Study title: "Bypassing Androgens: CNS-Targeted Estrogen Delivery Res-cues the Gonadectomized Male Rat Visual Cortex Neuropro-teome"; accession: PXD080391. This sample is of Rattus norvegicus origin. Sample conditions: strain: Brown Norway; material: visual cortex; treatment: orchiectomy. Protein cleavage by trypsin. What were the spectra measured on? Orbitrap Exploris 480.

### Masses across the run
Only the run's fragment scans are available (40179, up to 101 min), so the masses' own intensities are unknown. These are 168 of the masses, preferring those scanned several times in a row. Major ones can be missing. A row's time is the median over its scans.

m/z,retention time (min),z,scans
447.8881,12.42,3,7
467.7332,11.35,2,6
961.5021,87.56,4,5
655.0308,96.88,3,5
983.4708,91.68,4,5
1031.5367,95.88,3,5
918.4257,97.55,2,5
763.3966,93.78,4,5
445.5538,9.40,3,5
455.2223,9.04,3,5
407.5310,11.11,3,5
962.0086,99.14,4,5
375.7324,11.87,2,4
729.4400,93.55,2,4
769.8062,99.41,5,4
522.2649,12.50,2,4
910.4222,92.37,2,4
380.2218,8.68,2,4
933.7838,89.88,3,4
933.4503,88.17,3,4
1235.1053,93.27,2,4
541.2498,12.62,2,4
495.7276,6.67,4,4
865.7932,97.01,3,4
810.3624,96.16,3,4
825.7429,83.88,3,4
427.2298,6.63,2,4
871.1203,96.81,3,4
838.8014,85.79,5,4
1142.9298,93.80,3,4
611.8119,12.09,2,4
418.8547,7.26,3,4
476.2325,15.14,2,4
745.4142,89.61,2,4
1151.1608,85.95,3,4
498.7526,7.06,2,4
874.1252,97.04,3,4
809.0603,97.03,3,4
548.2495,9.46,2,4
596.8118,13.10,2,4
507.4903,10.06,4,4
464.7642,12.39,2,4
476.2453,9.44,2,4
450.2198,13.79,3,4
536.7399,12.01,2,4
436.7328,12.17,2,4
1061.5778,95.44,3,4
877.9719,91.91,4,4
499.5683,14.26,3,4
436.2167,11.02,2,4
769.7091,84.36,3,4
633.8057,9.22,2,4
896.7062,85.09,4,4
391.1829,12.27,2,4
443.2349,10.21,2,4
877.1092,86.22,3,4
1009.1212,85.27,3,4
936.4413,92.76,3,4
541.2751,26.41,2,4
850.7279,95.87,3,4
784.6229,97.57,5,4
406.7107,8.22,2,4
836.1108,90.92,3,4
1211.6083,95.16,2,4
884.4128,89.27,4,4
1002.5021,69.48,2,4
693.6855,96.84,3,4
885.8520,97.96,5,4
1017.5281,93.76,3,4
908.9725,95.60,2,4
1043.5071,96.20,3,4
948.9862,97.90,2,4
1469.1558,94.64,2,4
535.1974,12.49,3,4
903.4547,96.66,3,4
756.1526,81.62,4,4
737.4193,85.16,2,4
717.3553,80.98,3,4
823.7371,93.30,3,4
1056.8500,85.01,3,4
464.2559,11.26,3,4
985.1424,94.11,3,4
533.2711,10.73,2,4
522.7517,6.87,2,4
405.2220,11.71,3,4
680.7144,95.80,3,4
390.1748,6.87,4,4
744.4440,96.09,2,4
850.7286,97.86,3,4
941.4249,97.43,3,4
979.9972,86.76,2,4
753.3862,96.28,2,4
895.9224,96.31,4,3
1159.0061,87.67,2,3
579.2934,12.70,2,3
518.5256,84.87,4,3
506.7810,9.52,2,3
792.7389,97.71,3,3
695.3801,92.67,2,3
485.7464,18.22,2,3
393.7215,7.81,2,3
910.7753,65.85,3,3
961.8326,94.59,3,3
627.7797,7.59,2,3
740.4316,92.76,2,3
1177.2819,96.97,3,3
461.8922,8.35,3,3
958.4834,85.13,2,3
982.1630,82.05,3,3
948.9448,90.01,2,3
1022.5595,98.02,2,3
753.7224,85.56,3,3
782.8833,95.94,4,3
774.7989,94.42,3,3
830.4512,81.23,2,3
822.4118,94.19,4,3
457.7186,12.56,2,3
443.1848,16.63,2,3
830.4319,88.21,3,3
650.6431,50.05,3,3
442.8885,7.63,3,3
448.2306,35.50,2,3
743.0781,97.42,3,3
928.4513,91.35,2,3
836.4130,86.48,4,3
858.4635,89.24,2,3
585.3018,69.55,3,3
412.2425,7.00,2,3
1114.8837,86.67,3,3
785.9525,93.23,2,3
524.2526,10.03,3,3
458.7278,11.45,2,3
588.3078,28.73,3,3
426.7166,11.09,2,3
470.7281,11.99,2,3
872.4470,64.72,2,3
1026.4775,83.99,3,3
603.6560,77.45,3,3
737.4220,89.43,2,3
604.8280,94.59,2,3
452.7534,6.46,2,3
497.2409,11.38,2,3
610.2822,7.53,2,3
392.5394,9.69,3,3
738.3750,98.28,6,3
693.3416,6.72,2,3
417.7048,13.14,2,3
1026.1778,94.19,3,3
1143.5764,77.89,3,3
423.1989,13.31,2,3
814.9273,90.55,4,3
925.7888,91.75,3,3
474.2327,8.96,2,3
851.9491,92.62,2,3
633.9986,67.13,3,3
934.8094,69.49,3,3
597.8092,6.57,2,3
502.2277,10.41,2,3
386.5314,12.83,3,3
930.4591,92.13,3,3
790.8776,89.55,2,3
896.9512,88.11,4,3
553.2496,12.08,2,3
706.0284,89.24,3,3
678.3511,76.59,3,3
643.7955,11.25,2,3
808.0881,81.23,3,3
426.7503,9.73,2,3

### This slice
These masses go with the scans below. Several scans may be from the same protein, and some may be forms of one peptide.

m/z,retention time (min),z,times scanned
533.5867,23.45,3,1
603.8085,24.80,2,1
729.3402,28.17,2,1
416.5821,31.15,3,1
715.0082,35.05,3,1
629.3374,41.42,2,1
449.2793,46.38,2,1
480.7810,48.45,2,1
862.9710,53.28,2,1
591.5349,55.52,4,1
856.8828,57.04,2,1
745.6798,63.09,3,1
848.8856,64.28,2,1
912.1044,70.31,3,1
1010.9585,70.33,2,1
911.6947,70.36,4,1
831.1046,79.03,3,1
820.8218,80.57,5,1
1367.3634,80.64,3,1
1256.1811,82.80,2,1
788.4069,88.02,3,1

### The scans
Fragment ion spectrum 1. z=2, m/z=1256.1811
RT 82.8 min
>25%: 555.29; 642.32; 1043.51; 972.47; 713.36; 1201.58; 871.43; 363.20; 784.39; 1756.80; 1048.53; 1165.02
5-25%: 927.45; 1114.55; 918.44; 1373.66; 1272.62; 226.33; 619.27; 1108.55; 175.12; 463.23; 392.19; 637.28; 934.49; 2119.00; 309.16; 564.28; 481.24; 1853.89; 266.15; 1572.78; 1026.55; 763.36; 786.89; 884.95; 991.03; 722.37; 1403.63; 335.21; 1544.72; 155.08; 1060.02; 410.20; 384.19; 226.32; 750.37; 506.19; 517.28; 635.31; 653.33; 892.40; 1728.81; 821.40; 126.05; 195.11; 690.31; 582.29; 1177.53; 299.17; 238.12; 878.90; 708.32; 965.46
Matched peaks: 763.36 is b6+, 892.40 is b7+ +E, 722.37 is b12++, 1572.78 is b13+ +E, 786.89 is b13++, 884.95 is b15++ +PV, 934.49 is b16++ +V, 991.03 is b17++ +L, 1026.55 is b18++ +A
Match: AWRHPDEPVLLEEPVVLALAEK 0.90

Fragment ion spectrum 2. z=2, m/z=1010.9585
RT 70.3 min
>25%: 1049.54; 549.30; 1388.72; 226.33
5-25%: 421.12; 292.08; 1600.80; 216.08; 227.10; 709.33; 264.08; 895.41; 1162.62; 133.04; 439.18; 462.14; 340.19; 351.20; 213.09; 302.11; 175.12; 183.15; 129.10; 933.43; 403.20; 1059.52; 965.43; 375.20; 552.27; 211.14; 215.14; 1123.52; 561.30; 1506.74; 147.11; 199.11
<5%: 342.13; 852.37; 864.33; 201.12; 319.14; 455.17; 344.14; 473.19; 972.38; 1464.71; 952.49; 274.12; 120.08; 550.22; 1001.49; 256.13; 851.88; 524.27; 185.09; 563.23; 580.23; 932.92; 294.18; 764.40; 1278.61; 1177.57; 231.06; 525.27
Matched peaks: 175.12 is y1+ +R, 764.40 is y6+, 952.49 is y8+ +ST, 1049.54 is y9+ +P, 525.27 is y9++, 1162.62 is y10+ +I, 1388.72 is y12+ +PE, 1600.80 is y14+ +PD, 292.08 is b2+ +C[Carbamidomethyl]M, 421.12 is b3+ +E, 972.38 is b8+, 133.04 is a1+, 264.08 is a2+, 340.19 is int(PEI), 342.13 is int(EPD), 439.18 is int(EPDP), 524.27 is int(PEIPS), 552.27 is int(PDPEI), 120.08 is imm F
Match: C[Carbamidomethyl]MEPDPEIPSTFNSLQR 0.99

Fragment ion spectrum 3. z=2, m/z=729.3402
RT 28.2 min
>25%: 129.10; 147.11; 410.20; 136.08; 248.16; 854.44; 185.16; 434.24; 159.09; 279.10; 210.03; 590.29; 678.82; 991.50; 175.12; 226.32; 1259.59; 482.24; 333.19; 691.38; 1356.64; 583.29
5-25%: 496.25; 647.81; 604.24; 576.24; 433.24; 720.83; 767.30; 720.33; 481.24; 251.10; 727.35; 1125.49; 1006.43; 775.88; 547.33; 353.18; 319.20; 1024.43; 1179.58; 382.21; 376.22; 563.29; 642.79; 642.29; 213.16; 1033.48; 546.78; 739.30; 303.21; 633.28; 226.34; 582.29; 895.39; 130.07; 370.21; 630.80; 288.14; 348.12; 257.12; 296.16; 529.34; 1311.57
Matched peaks: 147.11 is y1+ +K, 333.19 is y2+ +W, 434.24 is y3+ +T, 563.29 is y4+ +E, 691.38 is y5+ +K, 854.44 is y6+ +Y, 991.50 is y7+ +H, 496.25 is y7++, 546.78 is y8++ +T, 1179.58 is y9+ +S, 590.29 is y9++, 647.81 is y10++ +D, 279.10 is b2+ +YD, 604.24 is b5+ +STH, 767.30 is b6+ +Y, 895.39 is b7+ +K, 1024.43 is b8+ +E, 1125.49 is b9+ +T, 1311.57 is b10+ +W, 129.10 is y1-H2O+, 348.12 is b3-H2O+, 1006.43 is b8-H2O+, 251.10 is a2+, 576.24 is a5+, 739.30 is a6+, 720.33 is parent-H2O++, 288.14 is int(TW), 136.08 is imm Y, 159.09 is imm W, 720.83 is parent-H2O++ 13C
Match: YDSTHYKETWK 0.99

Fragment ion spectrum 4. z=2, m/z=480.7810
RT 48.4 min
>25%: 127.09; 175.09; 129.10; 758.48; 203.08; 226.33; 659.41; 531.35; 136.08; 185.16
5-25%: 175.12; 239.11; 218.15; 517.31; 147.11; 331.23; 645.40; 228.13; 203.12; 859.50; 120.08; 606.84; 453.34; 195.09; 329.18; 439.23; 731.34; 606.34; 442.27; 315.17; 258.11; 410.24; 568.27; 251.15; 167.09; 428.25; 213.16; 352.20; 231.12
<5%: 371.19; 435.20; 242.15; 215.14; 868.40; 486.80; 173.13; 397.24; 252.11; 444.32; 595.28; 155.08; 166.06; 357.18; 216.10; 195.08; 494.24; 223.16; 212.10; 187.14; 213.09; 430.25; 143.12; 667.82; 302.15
Matched peaks: 147.11 is y1+ +K, 218.15 is y2+ +A, 331.23 is y3+ +L, 444.32 is y4+ +L, 531.35 is y5+ +S, 659.41 is y6+ +Q, 758.48 is y7+ +V, 203.08 is b2+ +AM, 302.15 is b3+ +V, 129.10 is y1-H2O+, 175.09 is a2+, 315.17 is int(VQS), 329.18 is int(QSL), 428.25 is int(VQSL), 442.27 is int(QSLL)
Match: AMVQSLLAK 0.99

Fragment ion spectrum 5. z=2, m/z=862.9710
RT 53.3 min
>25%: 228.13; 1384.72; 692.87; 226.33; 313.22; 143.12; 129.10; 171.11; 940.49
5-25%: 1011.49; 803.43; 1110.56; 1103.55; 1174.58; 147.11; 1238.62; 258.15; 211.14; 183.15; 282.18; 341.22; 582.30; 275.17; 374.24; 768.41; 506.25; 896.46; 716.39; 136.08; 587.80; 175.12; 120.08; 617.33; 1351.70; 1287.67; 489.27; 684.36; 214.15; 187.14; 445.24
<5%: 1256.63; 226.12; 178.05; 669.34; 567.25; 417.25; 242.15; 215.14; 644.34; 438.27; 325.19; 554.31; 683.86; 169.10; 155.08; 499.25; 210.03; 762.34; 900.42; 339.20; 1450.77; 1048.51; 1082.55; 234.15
Matched peaks: 147.11 is y1+ +K, 275.17 is y2+ +Q, 374.24 is y3+ +V, 489.27 is y4+ +D, 617.33 is y5+ +Q, 716.39 is y6+ +V, 803.43 is y7+ +S, 940.49 is y8+ +H, 1103.55 is y9+ +Y, 1174.58 is y10+ +A, 587.80 is y10++, 1287.67 is y11+ +L, 644.34 is y11++, 1384.72 is y12+ +P, 692.87 is y12++, 171.11 is b2+ +VA, 228.13 is b3+ +G, 341.22 is b4+ +I, 438.27 is b5+ +P, 1351.70 is b13+, 1450.77 is b14+ +V, 129.10 is y1-H2O+, 258.15 is y2-NH3+, 683.86 is y12-H2O++, 143.12 is a2+, 313.22 is a4+, 183.15 is int(IP-CO), 211.14 is int(IP), 242.15 is int(AGI), 282.18 is int(PLA), 339.20 is int(AGIP), 445.24 is int(PLAY), 582.30 is int(PLAYH), 669.34 is int(PLAYHS), 136.08 is imm Y, 684.36 is y12-H2O++ 13C
Match: VAGIPLAYHSVQDVQK 0.99

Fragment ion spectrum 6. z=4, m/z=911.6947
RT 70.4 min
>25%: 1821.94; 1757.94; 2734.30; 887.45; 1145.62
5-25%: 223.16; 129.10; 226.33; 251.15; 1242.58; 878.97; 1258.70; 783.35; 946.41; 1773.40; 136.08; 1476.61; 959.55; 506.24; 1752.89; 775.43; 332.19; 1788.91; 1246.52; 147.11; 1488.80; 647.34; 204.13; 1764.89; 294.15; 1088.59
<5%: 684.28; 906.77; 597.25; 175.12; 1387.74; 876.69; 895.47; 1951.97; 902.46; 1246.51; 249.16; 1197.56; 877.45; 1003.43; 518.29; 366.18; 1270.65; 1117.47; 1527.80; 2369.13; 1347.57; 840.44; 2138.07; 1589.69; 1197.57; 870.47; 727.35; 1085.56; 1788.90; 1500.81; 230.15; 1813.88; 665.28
Matched peaks: 147.11 is y1+ +K, 204.13 is y2+ +G, 332.19 is y4+ +GA, 518.29 is y6+ +SV, 647.34 is y7+ +E, 775.43 is y8+ +K, 959.55 is y10+ +AL, 1088.59 is y11+ +E, 1145.62 is y12+ +G, 1258.70 is y13+ +I, 1387.74 is y14+ +E, 1488.80 is y15+ +T, 1788.90 is y18+ +GNE, 1951.97 is y19+ +Y, 2138.07 is y21+ +SV, 2369.13 is y23+ +C[Carbamidomethyl]A, 1242.58 is y24++ +D, 2734.30 is y26+ +HI, 129.10 is y1-H2O+, 366.18 is int(HID), 136.08 is imm Y
Match: YALSVGYRHIDC[Carbamidomethyl]ASVYGNETEIGEALKESVGAGK 0.99

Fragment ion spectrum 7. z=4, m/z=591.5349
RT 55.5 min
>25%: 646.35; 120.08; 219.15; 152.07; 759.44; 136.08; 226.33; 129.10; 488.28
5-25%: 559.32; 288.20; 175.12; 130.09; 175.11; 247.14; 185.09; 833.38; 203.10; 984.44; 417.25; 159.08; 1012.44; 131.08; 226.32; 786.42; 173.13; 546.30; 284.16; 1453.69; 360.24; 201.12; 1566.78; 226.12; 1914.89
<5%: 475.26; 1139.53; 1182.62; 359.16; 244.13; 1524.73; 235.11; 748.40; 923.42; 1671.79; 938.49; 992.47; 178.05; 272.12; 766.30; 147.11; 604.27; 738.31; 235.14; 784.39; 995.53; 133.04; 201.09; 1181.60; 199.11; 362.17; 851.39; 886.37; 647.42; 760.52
Matched peaks: 147.11 is y1+ +K, 360.24 is y3+ +GR, 475.26 is y4+ +D, 546.30 is y5+ +A, 748.40 is y7+ +TT, 992.47 is y9+ +DE, 1139.53 is y10+ +F, 1453.69 is y13+ +GEK, 1566.78 is y14+ +L, 1914.89 is y17+ +SC[Carbamidomethyl]T, 203.10 is b2+ +TT, 129.10 is y1-H2O+, 130.09 is y1-NH3+, 185.09 is b2-H2O+, 284.16 is b3-H2O+, 175.11 is a2+, 120.08 is imm F, 133.04 is imm C(cam)
Match: TTVFSC[Carbamidomethyl]TLGEKFDETTADGRK 0.99

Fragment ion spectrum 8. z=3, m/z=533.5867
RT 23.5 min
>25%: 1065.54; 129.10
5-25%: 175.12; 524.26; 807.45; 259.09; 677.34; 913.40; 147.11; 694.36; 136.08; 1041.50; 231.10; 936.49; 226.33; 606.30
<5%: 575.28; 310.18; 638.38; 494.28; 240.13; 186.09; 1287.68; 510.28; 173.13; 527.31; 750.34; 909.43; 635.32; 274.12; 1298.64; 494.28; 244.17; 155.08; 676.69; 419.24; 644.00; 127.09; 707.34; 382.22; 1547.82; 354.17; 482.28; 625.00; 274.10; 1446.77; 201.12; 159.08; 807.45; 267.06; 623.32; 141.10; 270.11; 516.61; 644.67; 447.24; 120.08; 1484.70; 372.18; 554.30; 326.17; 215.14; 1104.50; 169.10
Matched peaks: 147.11 is y1+ +K, 310.18 is y2+ +Y, 447.24 is y3+ +H, 635.32 is y5+ +ST, 750.34 is y6+ +D, 913.40 is y7+ +Y, 1041.50 is y8+ +K, 1298.64 is y11+ +GTV, 707.34 is y12++ +D, 1484.70 is y13+ +A, 186.09 is b2+ +NA, 129.10 is y1-H2O+, 136.08 is imm Y
Match: NADGTVKYDSTHYK 0.90
Probably co-isolated: EEIAEYRR (2+), giving 175.12 is y1+, 259.09 is b2+, 372.18 is b3+, 494.28 is y3+, 623.32 is y4+, 694.36 is y5+, 807.45 is y6+, 936.49 is y7+

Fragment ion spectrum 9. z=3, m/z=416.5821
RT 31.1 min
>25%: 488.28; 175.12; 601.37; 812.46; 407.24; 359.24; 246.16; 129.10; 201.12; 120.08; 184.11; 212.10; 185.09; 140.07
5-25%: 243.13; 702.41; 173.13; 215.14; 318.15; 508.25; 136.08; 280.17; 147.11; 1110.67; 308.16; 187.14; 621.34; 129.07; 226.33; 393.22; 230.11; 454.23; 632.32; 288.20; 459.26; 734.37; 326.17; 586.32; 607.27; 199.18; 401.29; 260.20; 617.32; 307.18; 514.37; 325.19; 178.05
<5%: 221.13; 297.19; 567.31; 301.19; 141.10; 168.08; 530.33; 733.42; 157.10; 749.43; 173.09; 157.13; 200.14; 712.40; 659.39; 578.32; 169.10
Matched peaks: 175.12 is y1+ +R, 288.20 is y2+ +L, 401.29 is y3+ +L, 514.37 is y4+ +I, 1110.67 is y10+, 734.37 is b7+
Match: HGRSPAQILLR 0.90

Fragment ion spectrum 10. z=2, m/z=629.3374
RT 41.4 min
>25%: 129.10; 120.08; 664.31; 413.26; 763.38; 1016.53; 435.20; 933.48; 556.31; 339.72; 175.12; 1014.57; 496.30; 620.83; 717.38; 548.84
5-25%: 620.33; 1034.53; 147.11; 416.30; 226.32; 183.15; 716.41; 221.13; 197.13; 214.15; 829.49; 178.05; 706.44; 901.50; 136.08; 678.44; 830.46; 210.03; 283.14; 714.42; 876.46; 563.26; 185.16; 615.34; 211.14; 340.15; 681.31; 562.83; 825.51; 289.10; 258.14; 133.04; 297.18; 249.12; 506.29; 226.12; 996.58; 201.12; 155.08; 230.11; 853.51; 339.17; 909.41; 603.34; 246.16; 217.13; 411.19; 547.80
Matched peaks: 175.12 is y1+ +R, 603.34 is y4+ +KNW, 717.38 is y5+ +N, 830.46 is y6+ +L, 901.50 is y7+ +A, 1016.53 is y8+ +D, 339.17 is b3-H2O+, 340.15 is b3-NH3+, 411.19 is b4-NH3+, 214.15 is a2+, 620.33 is parent-H2O++, 620.83 is parent-NH3++
Match: QLDALNKNWR 0.99
Probably co-isolated: RPNKPLFTGLVTQC[Carbamidomethyl]QK (3+), giving 147.11 is y1+, 435.20 is y3+, 496.30 is b4+, 563.26 is y4+, 664.31 is y5+, 706.44 is b6+, 763.38 is y6+, 853.51 is b7+, 876.46 is y7+, 933.48 is y8+, 1034.53 is y9+

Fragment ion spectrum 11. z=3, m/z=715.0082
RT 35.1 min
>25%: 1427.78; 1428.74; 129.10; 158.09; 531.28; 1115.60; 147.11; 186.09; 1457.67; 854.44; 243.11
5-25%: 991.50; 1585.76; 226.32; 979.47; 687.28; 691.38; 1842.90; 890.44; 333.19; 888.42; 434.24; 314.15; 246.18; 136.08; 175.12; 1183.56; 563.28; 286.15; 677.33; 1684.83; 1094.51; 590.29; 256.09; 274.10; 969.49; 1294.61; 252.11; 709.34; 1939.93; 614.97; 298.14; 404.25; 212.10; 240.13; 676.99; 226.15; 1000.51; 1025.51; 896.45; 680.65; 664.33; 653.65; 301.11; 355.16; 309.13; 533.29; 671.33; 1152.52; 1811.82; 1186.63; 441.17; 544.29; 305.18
Relative to scan 8, the neutral mass is about 544.26 Da heavier. The peaks in common include that scan's b2+ and y1+. Shifted by that mass: scan 8's y2+ to 854.44 (y6+ here), y3+ to 991.50 (y7+ here), y6+ to 1294.61 (y10+ here), y7+ to 1457.67 (y11+ here), y8+ to 1585.76 (y12+ here).
Matched peaks: 147.11 is y1+ +K, 333.19 is y2+ +W, 434.24 is y3+ +T, 563.28 is y4+ +E, 691.38 is y5+ +K, 854.44 is y6+ +Y, 991.50 is y7+ +H, 590.29 is y9++ +ST, 1294.61 is y10+ +D, 1457.67 is y11+ +Y, 1585.76 is y12+ +K, 1684.83 is y13+ +V, 1842.90 is y15+ +GT, 614.97 is y15+++, 979.47 is y16++ +D, 676.99 is y17+++ +A, 186.09 is b2+ +NA, 301.11 is b3+ +D, 1152.52 is b11+, 129.10 is y1-H2O+, 1939.93 is y16-H2O+, 441.17 is b5-H2O+, 158.09 is a2+, 709.34 is parent-NH3+++, 256.09 is int(DGT-H2O), 274.10 is int(DGT), 136.08 is imm Y, 677.33 is y17+++ 13C
Match: NADGTVKYDSTHYKETWK 0.99
Probably co-isolated: AGNAPKDEIESAVK (2+), giving 243.11 is b3+, 246.18 is y2+, 314.15 is b4+, 404.25 is y4+, 533.29 is y5+, 890.44 is y8+, 1115.60 is y10+, 1183.56 is b12+, 1186.63 is y11+

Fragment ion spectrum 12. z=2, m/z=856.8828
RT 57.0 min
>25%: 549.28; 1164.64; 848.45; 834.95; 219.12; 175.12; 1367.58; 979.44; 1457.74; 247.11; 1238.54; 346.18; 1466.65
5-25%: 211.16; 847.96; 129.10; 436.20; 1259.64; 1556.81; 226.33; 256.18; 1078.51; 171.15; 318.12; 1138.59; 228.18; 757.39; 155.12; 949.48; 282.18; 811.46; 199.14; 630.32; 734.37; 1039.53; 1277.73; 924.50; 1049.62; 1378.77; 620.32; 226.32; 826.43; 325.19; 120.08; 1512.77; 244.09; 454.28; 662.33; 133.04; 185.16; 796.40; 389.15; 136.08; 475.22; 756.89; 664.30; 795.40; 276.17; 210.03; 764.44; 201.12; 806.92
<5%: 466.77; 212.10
Matched peaks: 175.12 is y1+ +R, 276.17 is y2+ +T, 436.20 is y3+ +C[Carbamidomethyl], 549.28 is y4+ +I, 620.32 is y5+ +A, 734.37 is y6+ +N, 979.44 is y8+ +MN, 1078.51 is y9+ +V, 1238.54 is y10+ +C[Carbamidomethyl], 1367.58 is y11+ +E, 1466.65 is y12+ +V, 247.11 is b2+ +M[Oxidation]V, 346.18 is b3+ +V, 475.22 is b4+ +E, 282.18 is b3-CH4SO+, 219.12 is a2+, 389.15 is int(VEC[Carbamidomethyl]), 133.04 is imm C(cam)
Match: M[Oxidation]VVEC[Carbamidomethyl]VMNNAIC[Carbamidomethyl]TR 0.99

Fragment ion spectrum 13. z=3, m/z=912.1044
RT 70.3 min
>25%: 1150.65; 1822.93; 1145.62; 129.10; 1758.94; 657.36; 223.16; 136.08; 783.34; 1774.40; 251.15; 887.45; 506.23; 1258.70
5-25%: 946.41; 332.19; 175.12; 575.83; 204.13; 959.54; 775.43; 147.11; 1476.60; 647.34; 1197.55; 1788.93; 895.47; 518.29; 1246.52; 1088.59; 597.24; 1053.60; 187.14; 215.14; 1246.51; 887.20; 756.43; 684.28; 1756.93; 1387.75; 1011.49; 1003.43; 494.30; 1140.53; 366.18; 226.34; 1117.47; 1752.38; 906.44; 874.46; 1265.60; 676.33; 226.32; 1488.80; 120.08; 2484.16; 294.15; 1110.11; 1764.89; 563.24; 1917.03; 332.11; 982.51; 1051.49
Against scan 6, this peptide measures about 909.46 Da lighter. Recurring here: scan 6's y7+, y8+, y10+, y11+, y12+, y13+, y14+ and y15+.
Matched peaks: 147.11 is y1+ +K, 204.13 is y2+ +G, 332.19 is y4+ +GA, 518.29 is y6+ +SV, 647.34 is y7+ +E, 775.43 is y8+ +K, 959.54 is y10+ +AL, 1088.59 is y11+ +E, 1145.62 is y12+ +G, 1258.70 is y13+ +I, 1387.75 is y14+ +E, 1488.80 is y15+ +T, 2484.16 is y24+, 251.15 is b2+ +HI, 366.18 is b3+ +D, 597.24 is b5+ +C[Carbamidomethyl]A, 684.28 is b6+ +S, 783.34 is b7+ +V, 946.41 is b8+ +Y, 1003.43 is b9+ +G, 1117.47 is b10+ +N, 1246.52 is b11+ +E, 1476.60 is b13+ +TE, 129.10 is y1-H2O+, 223.16 is a2+, 906.44 is parent-NH3+++, 136.08 is imm Y
Match: HIDC[Carbamidomethyl]ASVYGNETEIGEALKESVGAGK 0.99

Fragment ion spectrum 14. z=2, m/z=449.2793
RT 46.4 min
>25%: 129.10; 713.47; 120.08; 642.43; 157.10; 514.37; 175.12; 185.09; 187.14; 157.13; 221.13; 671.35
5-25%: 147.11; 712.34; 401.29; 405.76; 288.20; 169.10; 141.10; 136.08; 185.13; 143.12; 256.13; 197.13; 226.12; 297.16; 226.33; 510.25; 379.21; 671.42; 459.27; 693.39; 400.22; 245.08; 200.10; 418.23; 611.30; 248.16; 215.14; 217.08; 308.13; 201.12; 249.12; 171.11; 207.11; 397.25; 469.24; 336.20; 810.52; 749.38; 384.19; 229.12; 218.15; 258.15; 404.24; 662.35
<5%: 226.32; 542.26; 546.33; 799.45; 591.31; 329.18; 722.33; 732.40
Compared with scan 9, this peptide measures about 350.18 Da lighter. Recurring here: that scan's y1+, y2+, y3+ and y4+. Shifted by that mass: scan 9's b7+ to 384.19 (b4+ here).
Matched peaks: 175.12 is y1+ +R, 288.20 is y2+ +L, 401.29 is y3+ +L, 514.37 is y4+ +I, 642.43 is y5+ +Q, 713.47 is y6+ +A, 810.52 is y7+ +P, 405.76 is y7++, 185.09 is b2+ +SP, 256.13 is b3+ +A, 384.19 is b4+ +Q, 397.25 is y7-NH3++, 157.10 is a2+, 297.16 is int(PAQ)
Match: SPAQILLR 0.98
Probably co-isolated: ALTTMGFR (2+), giving 185.13 is b2+, 379.21 is y3+, 510.25 is y4+, 611.30 is y5+, 712.34 is y6+

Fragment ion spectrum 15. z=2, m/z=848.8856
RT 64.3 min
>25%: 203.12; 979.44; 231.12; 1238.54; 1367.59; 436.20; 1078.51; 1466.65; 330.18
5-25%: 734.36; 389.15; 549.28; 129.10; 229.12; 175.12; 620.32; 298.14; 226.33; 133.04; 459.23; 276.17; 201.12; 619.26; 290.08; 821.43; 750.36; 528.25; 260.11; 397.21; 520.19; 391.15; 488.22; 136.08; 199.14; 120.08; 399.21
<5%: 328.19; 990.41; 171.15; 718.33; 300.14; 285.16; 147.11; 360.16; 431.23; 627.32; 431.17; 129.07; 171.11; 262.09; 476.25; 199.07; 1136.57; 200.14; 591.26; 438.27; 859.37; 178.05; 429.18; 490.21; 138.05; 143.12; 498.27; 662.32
Compared with scan 12, this peptide measures about 15.99 Da lighter. Recurring here: scan 12's y4+, y5+, y6+, y8+, y9+, y10+, y11+ and y12+. Moved by the same mass: scan 12's b2+ to 231.12, b3+ to 330.18, b4+ to 459.23.
Matched peaks: 175.12 is y1+ +R, 276.17 is y2+ +T, 436.20 is y3+ +C[Carbamidomethyl], 549.28 is y4+ +I, 620.32 is y5+ +A, 734.36 is y6+ +N, 979.44 is y8+ +MN, 1078.51 is y9+ +V, 1238.54 is y10+ +C[Carbamidomethyl], 1367.59 is y11+ +E, 1466.65 is y12+ +V, 231.12 is b2+ +MV, 330.18 is b3+ +V, 459.23 is b4+ +E, 619.26 is b5+ +C[Carbamidomethyl], 718.33 is b6+ +V, 203.12 is a2+, 431.23 is a4+, 591.26 is a5+, 171.15 is int(VV-CO), 199.14 is int(VV), 201.12 is int(VE-CO), 229.12 is int(VE), 260.11 is int(C[Carbamidomethyl]V), 262.09 is int(C[Carbamidomethyl]T), 290.08 is int(EC[Carbamidomethyl]), 328.19 is int(VVE), 389.15 is int(VEC[Carbamidomethyl]), 391.15 is int(C[Carbamidomethyl]VM), 431.17 is int(MNNA), 488.22 is int(VVEC[Carbamidomethyl]), 520.19 is int(EC[Carbamidomethyl]VM), 133.04 is imm C(cam)
Match: MVVEC[Carbamidomethyl]VMNNAIC[Carbamidomethyl]TR 0.99

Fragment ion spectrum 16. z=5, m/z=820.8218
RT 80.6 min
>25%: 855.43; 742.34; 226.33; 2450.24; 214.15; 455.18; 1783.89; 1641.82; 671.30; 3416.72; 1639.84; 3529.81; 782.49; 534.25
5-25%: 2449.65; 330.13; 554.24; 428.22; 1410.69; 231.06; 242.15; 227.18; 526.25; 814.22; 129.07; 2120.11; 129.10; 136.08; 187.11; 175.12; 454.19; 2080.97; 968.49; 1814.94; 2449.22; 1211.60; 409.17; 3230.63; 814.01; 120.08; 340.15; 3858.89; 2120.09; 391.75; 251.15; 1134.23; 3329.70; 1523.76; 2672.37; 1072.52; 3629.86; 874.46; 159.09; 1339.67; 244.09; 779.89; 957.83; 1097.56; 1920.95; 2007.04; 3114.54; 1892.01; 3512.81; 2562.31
Matched peaks: 175.12 is y1+ +R, 534.25 is y4+ +C[Carbamidomethyl]QA, 671.30 is y5+ +H, 742.34 is y6+ +A, 855.43 is y7+ +I, 428.22 is y7++, 1097.56 is y9+ +EL, 1211.60 is y10+ +N, 1410.69 is y12+ +AQ, 1523.76 is y13+ +L, 1783.89 is y15+ +PY, 1920.95 is y16+ +H, 2080.97 is y17+ +C[Carbamidomethyl], 3230.63 is y28+, 3329.70 is y29+ +V, 3416.72 is y30+ +S, 3529.81 is y31+ +L, 1814.94 is y32++ +V, 3858.89 is y34+ +DD, 242.15 is b2+ +QI, 3512.81 is y31-NH3+, 340.15 is b3-NH3+, 454.19 is b4-H2O+, 455.18 is b4-NH3+, 554.24 is b5-NH3+, 2672.37 is b24-H2O+, 3114.54 is b28-H2O+, 214.15 is a2+, 187.11 is int(SV), 227.18 is int(LI), 231.06 is int(DD), 244.09 is int(NE), 330.13 is int(DDV), 136.08 is imm Y
Match: QIDDVLSVASVRPAVLQVEC[Carbamidomethyl]HPYLAQNELIAHC[Carbamidomethyl]QAR 0.99

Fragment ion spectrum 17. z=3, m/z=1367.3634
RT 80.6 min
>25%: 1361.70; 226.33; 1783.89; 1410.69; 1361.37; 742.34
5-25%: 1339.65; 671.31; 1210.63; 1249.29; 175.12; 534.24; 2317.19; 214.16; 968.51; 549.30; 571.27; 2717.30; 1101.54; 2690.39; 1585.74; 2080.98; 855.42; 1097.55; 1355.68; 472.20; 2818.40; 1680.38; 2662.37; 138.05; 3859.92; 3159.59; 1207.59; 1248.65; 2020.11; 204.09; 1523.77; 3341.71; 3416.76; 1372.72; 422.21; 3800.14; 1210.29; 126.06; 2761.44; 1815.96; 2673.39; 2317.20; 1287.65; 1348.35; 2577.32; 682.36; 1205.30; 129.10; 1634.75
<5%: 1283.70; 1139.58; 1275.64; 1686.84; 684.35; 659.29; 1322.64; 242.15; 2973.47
Same neutral mass as scan 16, at another charge and at about the same time. Shared peaks include that scan's y6+, y7+, y9+, y12+, y13+, y15+, y17+ and y30+.
Matched peaks: 175.12 is y1+ +R, 534.24 is y4+ +C[Carbamidomethyl]QA, 671.31 is y5+ +H, 742.34 is y6+ +A, 855.42 is y7+ +I, 968.51 is y8+ +L, 1097.55 is y9+ +E, 1339.65 is y11+ +QN, 1410.69 is y12+ +A, 1523.77 is y13+ +L, 1686.84 is y14+ +Y, 1783.89 is y15+ +P, 2080.98 is y17+ +C[Carbamidomethyl]H, 2973.47 is y25+, 3159.59 is y27+ +SV, 3416.76 is y30+ +SVA, 1248.65 is y33+++ +DVL, 242.15 is b2+ +QI, 472.20 is b4+ +DD, 571.27 is b5+ +V, 684.35 is b6+ +L, 1283.70 is b12+, 2020.11 is b19+, 2317.19 is b21+ +C[Carbamidomethyl]H, 2577.32 is b23+ +PY, 2690.39 is b24+ +L, 2761.44 is b25+ +A, 682.36 is b13-NH3++, 2673.39 is b24-NH3+, 1372.72 is b25-NH3++, 3341.71 is b30-NH3+, 214.16 is a2+, 1361.37 is parent-H2O+++, 1361.70 is parent-NH3+++
Match: QIDDVLSVASVRPAVLQVEC[Carbamidomethyl]HPYLAQNELIAHC[Carbamidomethyl]QAR 0.98

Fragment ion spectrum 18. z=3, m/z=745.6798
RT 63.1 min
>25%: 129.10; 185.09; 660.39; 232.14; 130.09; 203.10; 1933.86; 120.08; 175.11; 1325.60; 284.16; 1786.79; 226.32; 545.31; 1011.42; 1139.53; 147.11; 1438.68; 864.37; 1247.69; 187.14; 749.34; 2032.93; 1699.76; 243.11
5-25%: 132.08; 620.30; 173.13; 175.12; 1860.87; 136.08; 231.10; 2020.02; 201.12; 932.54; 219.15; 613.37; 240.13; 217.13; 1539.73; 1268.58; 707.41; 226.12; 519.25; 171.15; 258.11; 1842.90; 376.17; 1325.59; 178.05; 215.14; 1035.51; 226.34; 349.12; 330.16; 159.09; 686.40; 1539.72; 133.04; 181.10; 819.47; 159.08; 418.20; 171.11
Against scan 7, the neutral mass is about 128.09 Da lighter. The peaks in common include scan 7's b2+. Shifted by that mass: that scan's y3+ to 232.14 (y2+ here), y5+ to 418.20 (y4+ here), y7+ to 620.30 (y6+ here), y9+ to 864.37 (y8+ here), y13+ to 1325.60 (y12+ here).
Matched peaks: 175.12 is y1+ +R, 232.14 is y2+ +G, 418.20 is y4+ +AD, 519.25 is y5+ +T, 620.30 is y6+ +T, 749.34 is y7+ +E, 864.37 is y8+ +D, 1139.53 is y10+ +KF, 1268.58 is y11+ +E, 1325.60 is y12+ +G, 1438.68 is y13+ +L, 1539.73 is y14+ +T, 1699.76 is y15+ +C[Carbamidomethyl], 1786.79 is y16+ +S, 1933.86 is y17+ +F, 2032.93 is y18+ +V, 203.10 is b2+ +TT, 185.09 is b2-H2O+, 284.16 is b3-H2O+, 175.11 is a2+, 171.11 is int(LG), 173.13 is int(TV-CO), 187.14 is int(TL-CO), 201.12 is int(TV), 215.14 is int(TL), 231.10 is int(ET), 349.12 is int(SC[Carbamidomethyl]T), 120.08 is imm F, 133.04 is imm C(cam)
Match: TTVFSC[Carbamidomethyl]TLGEKFDETTADGR 0.99

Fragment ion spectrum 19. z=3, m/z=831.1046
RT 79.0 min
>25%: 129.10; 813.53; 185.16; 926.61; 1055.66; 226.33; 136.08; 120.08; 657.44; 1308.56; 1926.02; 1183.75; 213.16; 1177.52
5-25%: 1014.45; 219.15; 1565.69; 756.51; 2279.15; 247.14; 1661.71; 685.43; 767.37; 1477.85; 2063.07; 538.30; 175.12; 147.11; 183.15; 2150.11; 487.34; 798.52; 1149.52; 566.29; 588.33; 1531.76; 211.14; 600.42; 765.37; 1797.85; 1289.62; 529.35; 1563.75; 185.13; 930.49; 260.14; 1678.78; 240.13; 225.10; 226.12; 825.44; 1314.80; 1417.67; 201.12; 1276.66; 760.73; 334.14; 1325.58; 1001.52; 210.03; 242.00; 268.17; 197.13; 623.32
Matched peaks: 147.11 is y1+ +K, 487.34 is y4+ +ALR, 600.42 is y5+ +L, 657.44 is y6+ +G, 756.51 is y7+ +V, 813.53 is y8+ +G, 926.61 is y9+ +L, 1055.66 is y10+ +E, 1183.75 is y11+ +K, 1314.80 is y12+ +M, 1477.85 is y13+ +Y, 1926.02 is y17+, 2063.07 is y18+ +H, 2150.11 is y19+ +S, 2279.15 is y20+ +E, 213.16 is b2+ +LV, 566.29 is b5+ +ESH, 623.32 is b6+ +G, 1014.45 is b9+ +FED, 1177.52 is b10+ +Y, 1308.56 is b11+ +M, 1565.69 is b13+ +KE, 1678.78 is b14+ +L, 129.10 is y1-H2O+, 185.16 is a2+, 538.30 is a5+, 1149.52 is a10+, 825.44 is parent-NH3+++, 185.13 is int(LA), 225.10 is int(SH), 260.14 is int(MK), 334.14 is int(GFE), 120.08 is imm F, 136.08 is imm Y
Match: LVESHGFEDYMKELGVGLALRK 0.99

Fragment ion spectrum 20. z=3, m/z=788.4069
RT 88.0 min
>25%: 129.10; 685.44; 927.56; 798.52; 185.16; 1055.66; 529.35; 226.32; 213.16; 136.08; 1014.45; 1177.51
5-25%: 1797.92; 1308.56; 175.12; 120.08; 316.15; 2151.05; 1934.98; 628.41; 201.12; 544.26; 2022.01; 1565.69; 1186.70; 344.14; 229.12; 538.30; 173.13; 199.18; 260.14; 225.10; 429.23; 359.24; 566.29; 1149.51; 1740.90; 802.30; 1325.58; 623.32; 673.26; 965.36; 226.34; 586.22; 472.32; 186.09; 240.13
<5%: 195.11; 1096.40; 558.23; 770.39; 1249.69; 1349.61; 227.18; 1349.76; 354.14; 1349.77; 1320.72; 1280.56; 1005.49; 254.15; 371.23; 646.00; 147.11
Relative to scan 19, this peptide measures about 128.09 Da lighter. The peaks in common include scan 19's b2+, b5+, b6+, b9+, b10+, b11+ and b13+. Moved by the same mass: scan 19's y4+ to 359.24 (y3+ here), y5+ to 472.32 (y4+ here), y6+ to 529.35 (y5+ here), y7+ to 628.41 (y6+ here), y8+ to 685.44 (y7+ here).
Matched peaks: 175.12 is y1+ +R, 359.24 is y3+ +AL, 472.32 is y4+ +L, 529.35 is y5+ +G, 628.41 is y6+ +V, 685.44 is y7+ +G, 798.52 is y8+ +L, 927.56 is y9+ +E, 1055.66 is y10+ +K, 1186.70 is y11+ +M, 1349.76 is y12+ +Y, 1740.90 is y15+ +FED, 1797.92 is y16+ +G, 1934.98 is y17+ +H, 2022.01 is y18+ +S, 2151.05 is y19+ +E, 213.16 is b2+ +LV, 429.23 is b4+ +ES, 566.29 is b5+ +H, 623.32 is b6+ +G, 770.39 is b7+ +F, 1014.45 is b9+ +ED, 1177.51 is b10+ +Y, 1308.56 is b11+ +M, 1565.69 is b13+ +KE, 185.16 is a2+, 538.30 is a5+, 1149.51 is a10+, 1280.56 is a11+, 201.12 is int(VE-CO), 225.10 is int(SH), 229.12 is int(VE), 260.14 is int(MK), 316.15 is int(VES), 354.14 is int(ESH), 371.23 is int(KEL), 120.08 is imm F, 136.08 is imm Y
Match: LVESHGFEDYMKELGVGLALR 0.99

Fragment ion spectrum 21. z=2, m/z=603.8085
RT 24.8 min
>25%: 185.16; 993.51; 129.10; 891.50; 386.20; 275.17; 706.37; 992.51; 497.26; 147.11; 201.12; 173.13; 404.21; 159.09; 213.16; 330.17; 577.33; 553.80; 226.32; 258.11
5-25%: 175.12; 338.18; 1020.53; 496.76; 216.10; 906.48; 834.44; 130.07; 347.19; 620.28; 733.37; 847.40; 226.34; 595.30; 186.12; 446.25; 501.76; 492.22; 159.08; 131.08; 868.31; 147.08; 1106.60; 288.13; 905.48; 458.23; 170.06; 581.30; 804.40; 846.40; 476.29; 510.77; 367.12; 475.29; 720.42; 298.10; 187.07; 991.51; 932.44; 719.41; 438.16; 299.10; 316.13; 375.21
Matched peaks: 175.12 is y1+ +R, 577.33 is y5+, 706.37 is y6+ +E, 891.50 is y8+ +GK, 446.25 is y8++, 1020.53 is y9+ +E, 510.77 is y9++, 316.13 is b2+ +WE, 501.76 is y9-H2O++, 288.13 is a2+, 595.30 is parent-NH3++, 159.09 is imm W
Match: WEGKESTITR 0.99

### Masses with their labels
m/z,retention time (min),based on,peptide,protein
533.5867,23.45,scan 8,NADGTVKYDSTHYK,Akr1a1
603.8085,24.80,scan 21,WEGKESTITR,Fabp5
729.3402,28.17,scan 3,YDSTHYKETWK,Akr1a1
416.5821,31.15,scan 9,HGRSPAQILLR,Akr1a1
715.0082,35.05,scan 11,NADGTVKYDSTHYKETWK,Akr1a1
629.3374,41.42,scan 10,QLDALNKNWR,Akr1a1
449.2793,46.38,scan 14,SPAQILLR,Akr1a1 (or a close relative)
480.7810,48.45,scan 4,AMVQSLLAK,Adprs
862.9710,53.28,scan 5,VAGIPLAYHSVQDVQK,Adprs
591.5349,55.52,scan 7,TTVFSC[Carbamidomethyl]TLGEKFDETTADGRK,Fabp5
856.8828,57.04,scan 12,M[Oxidation]VVEC[Carbamidomethyl]VMNNAIC[Carbamidomethyl]TR,Fabp5
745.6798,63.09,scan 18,TTVFSC[Carbamidomethyl]TLGEKFDETTADGR,Fabp5
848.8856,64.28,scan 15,MVVEC[Carbamidomethyl]VMNNAIC[Carbamidomethyl]TR,Fabp5
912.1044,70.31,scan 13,HIDC[Carbamidomethyl]ASVYGNETEIGEALKESVGAGK,Akr1a1
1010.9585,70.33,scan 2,C[Carbamidomethyl]MEPDPEIPSTFNSLQR,Adprs
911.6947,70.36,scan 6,YALSVGYRHIDC[Carbamidomethyl]ASVYGNETEIGEALKESVGAGK,Akr1a1
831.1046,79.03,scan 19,LVESHGFEDYMKELGVGLALRK,Fabp5
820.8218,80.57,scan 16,QIDDVLSVASVRPAVLQVEC[Carbamidomethyl]HPYLAQNELIAHC[Carbamidomethyl]QAR,Akr1a1
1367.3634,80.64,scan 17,QIDDVLSVASVRPAVLQVEC[Carbamidomethyl]HPYLAQNELIAHC[Carbamidomethyl]QAR,Akr1a1
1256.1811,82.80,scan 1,AWRHPDEPVLLEEPVVLALAEK,Akr1a1
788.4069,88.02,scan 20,LVESHGFEDYMKELGVGLALR,Fabp5

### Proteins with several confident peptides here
- Scans 1, 3, 6, 8, 9, 10, 11, 13, 14, 16 and 17: 10 peptides of Aldo-keto reductase family 1 member A1 (Akr1a1, P51635). These scans cover residues 35-68, 128-145, 168-203, 219-251 and 288-297 of its 325 residues. 1 of the peptides could also come from a close relative.
- Scans 2, 4 and 5: 3 peptides of ADP-ribosylhydrolase ARH3 (Adprs, F7FP45). These scans cover residues 90-98, 163-178 and 293-309 of its 370 residues.
- Scans 7, 12, 15, 18, 19, 20 and 21: 6 peptides of Fatty acid-binding protein 5 (Fabp5, P55053). These scans cover residues 13-34, 62-82, 100-109 and 116-129 of its 135 residues.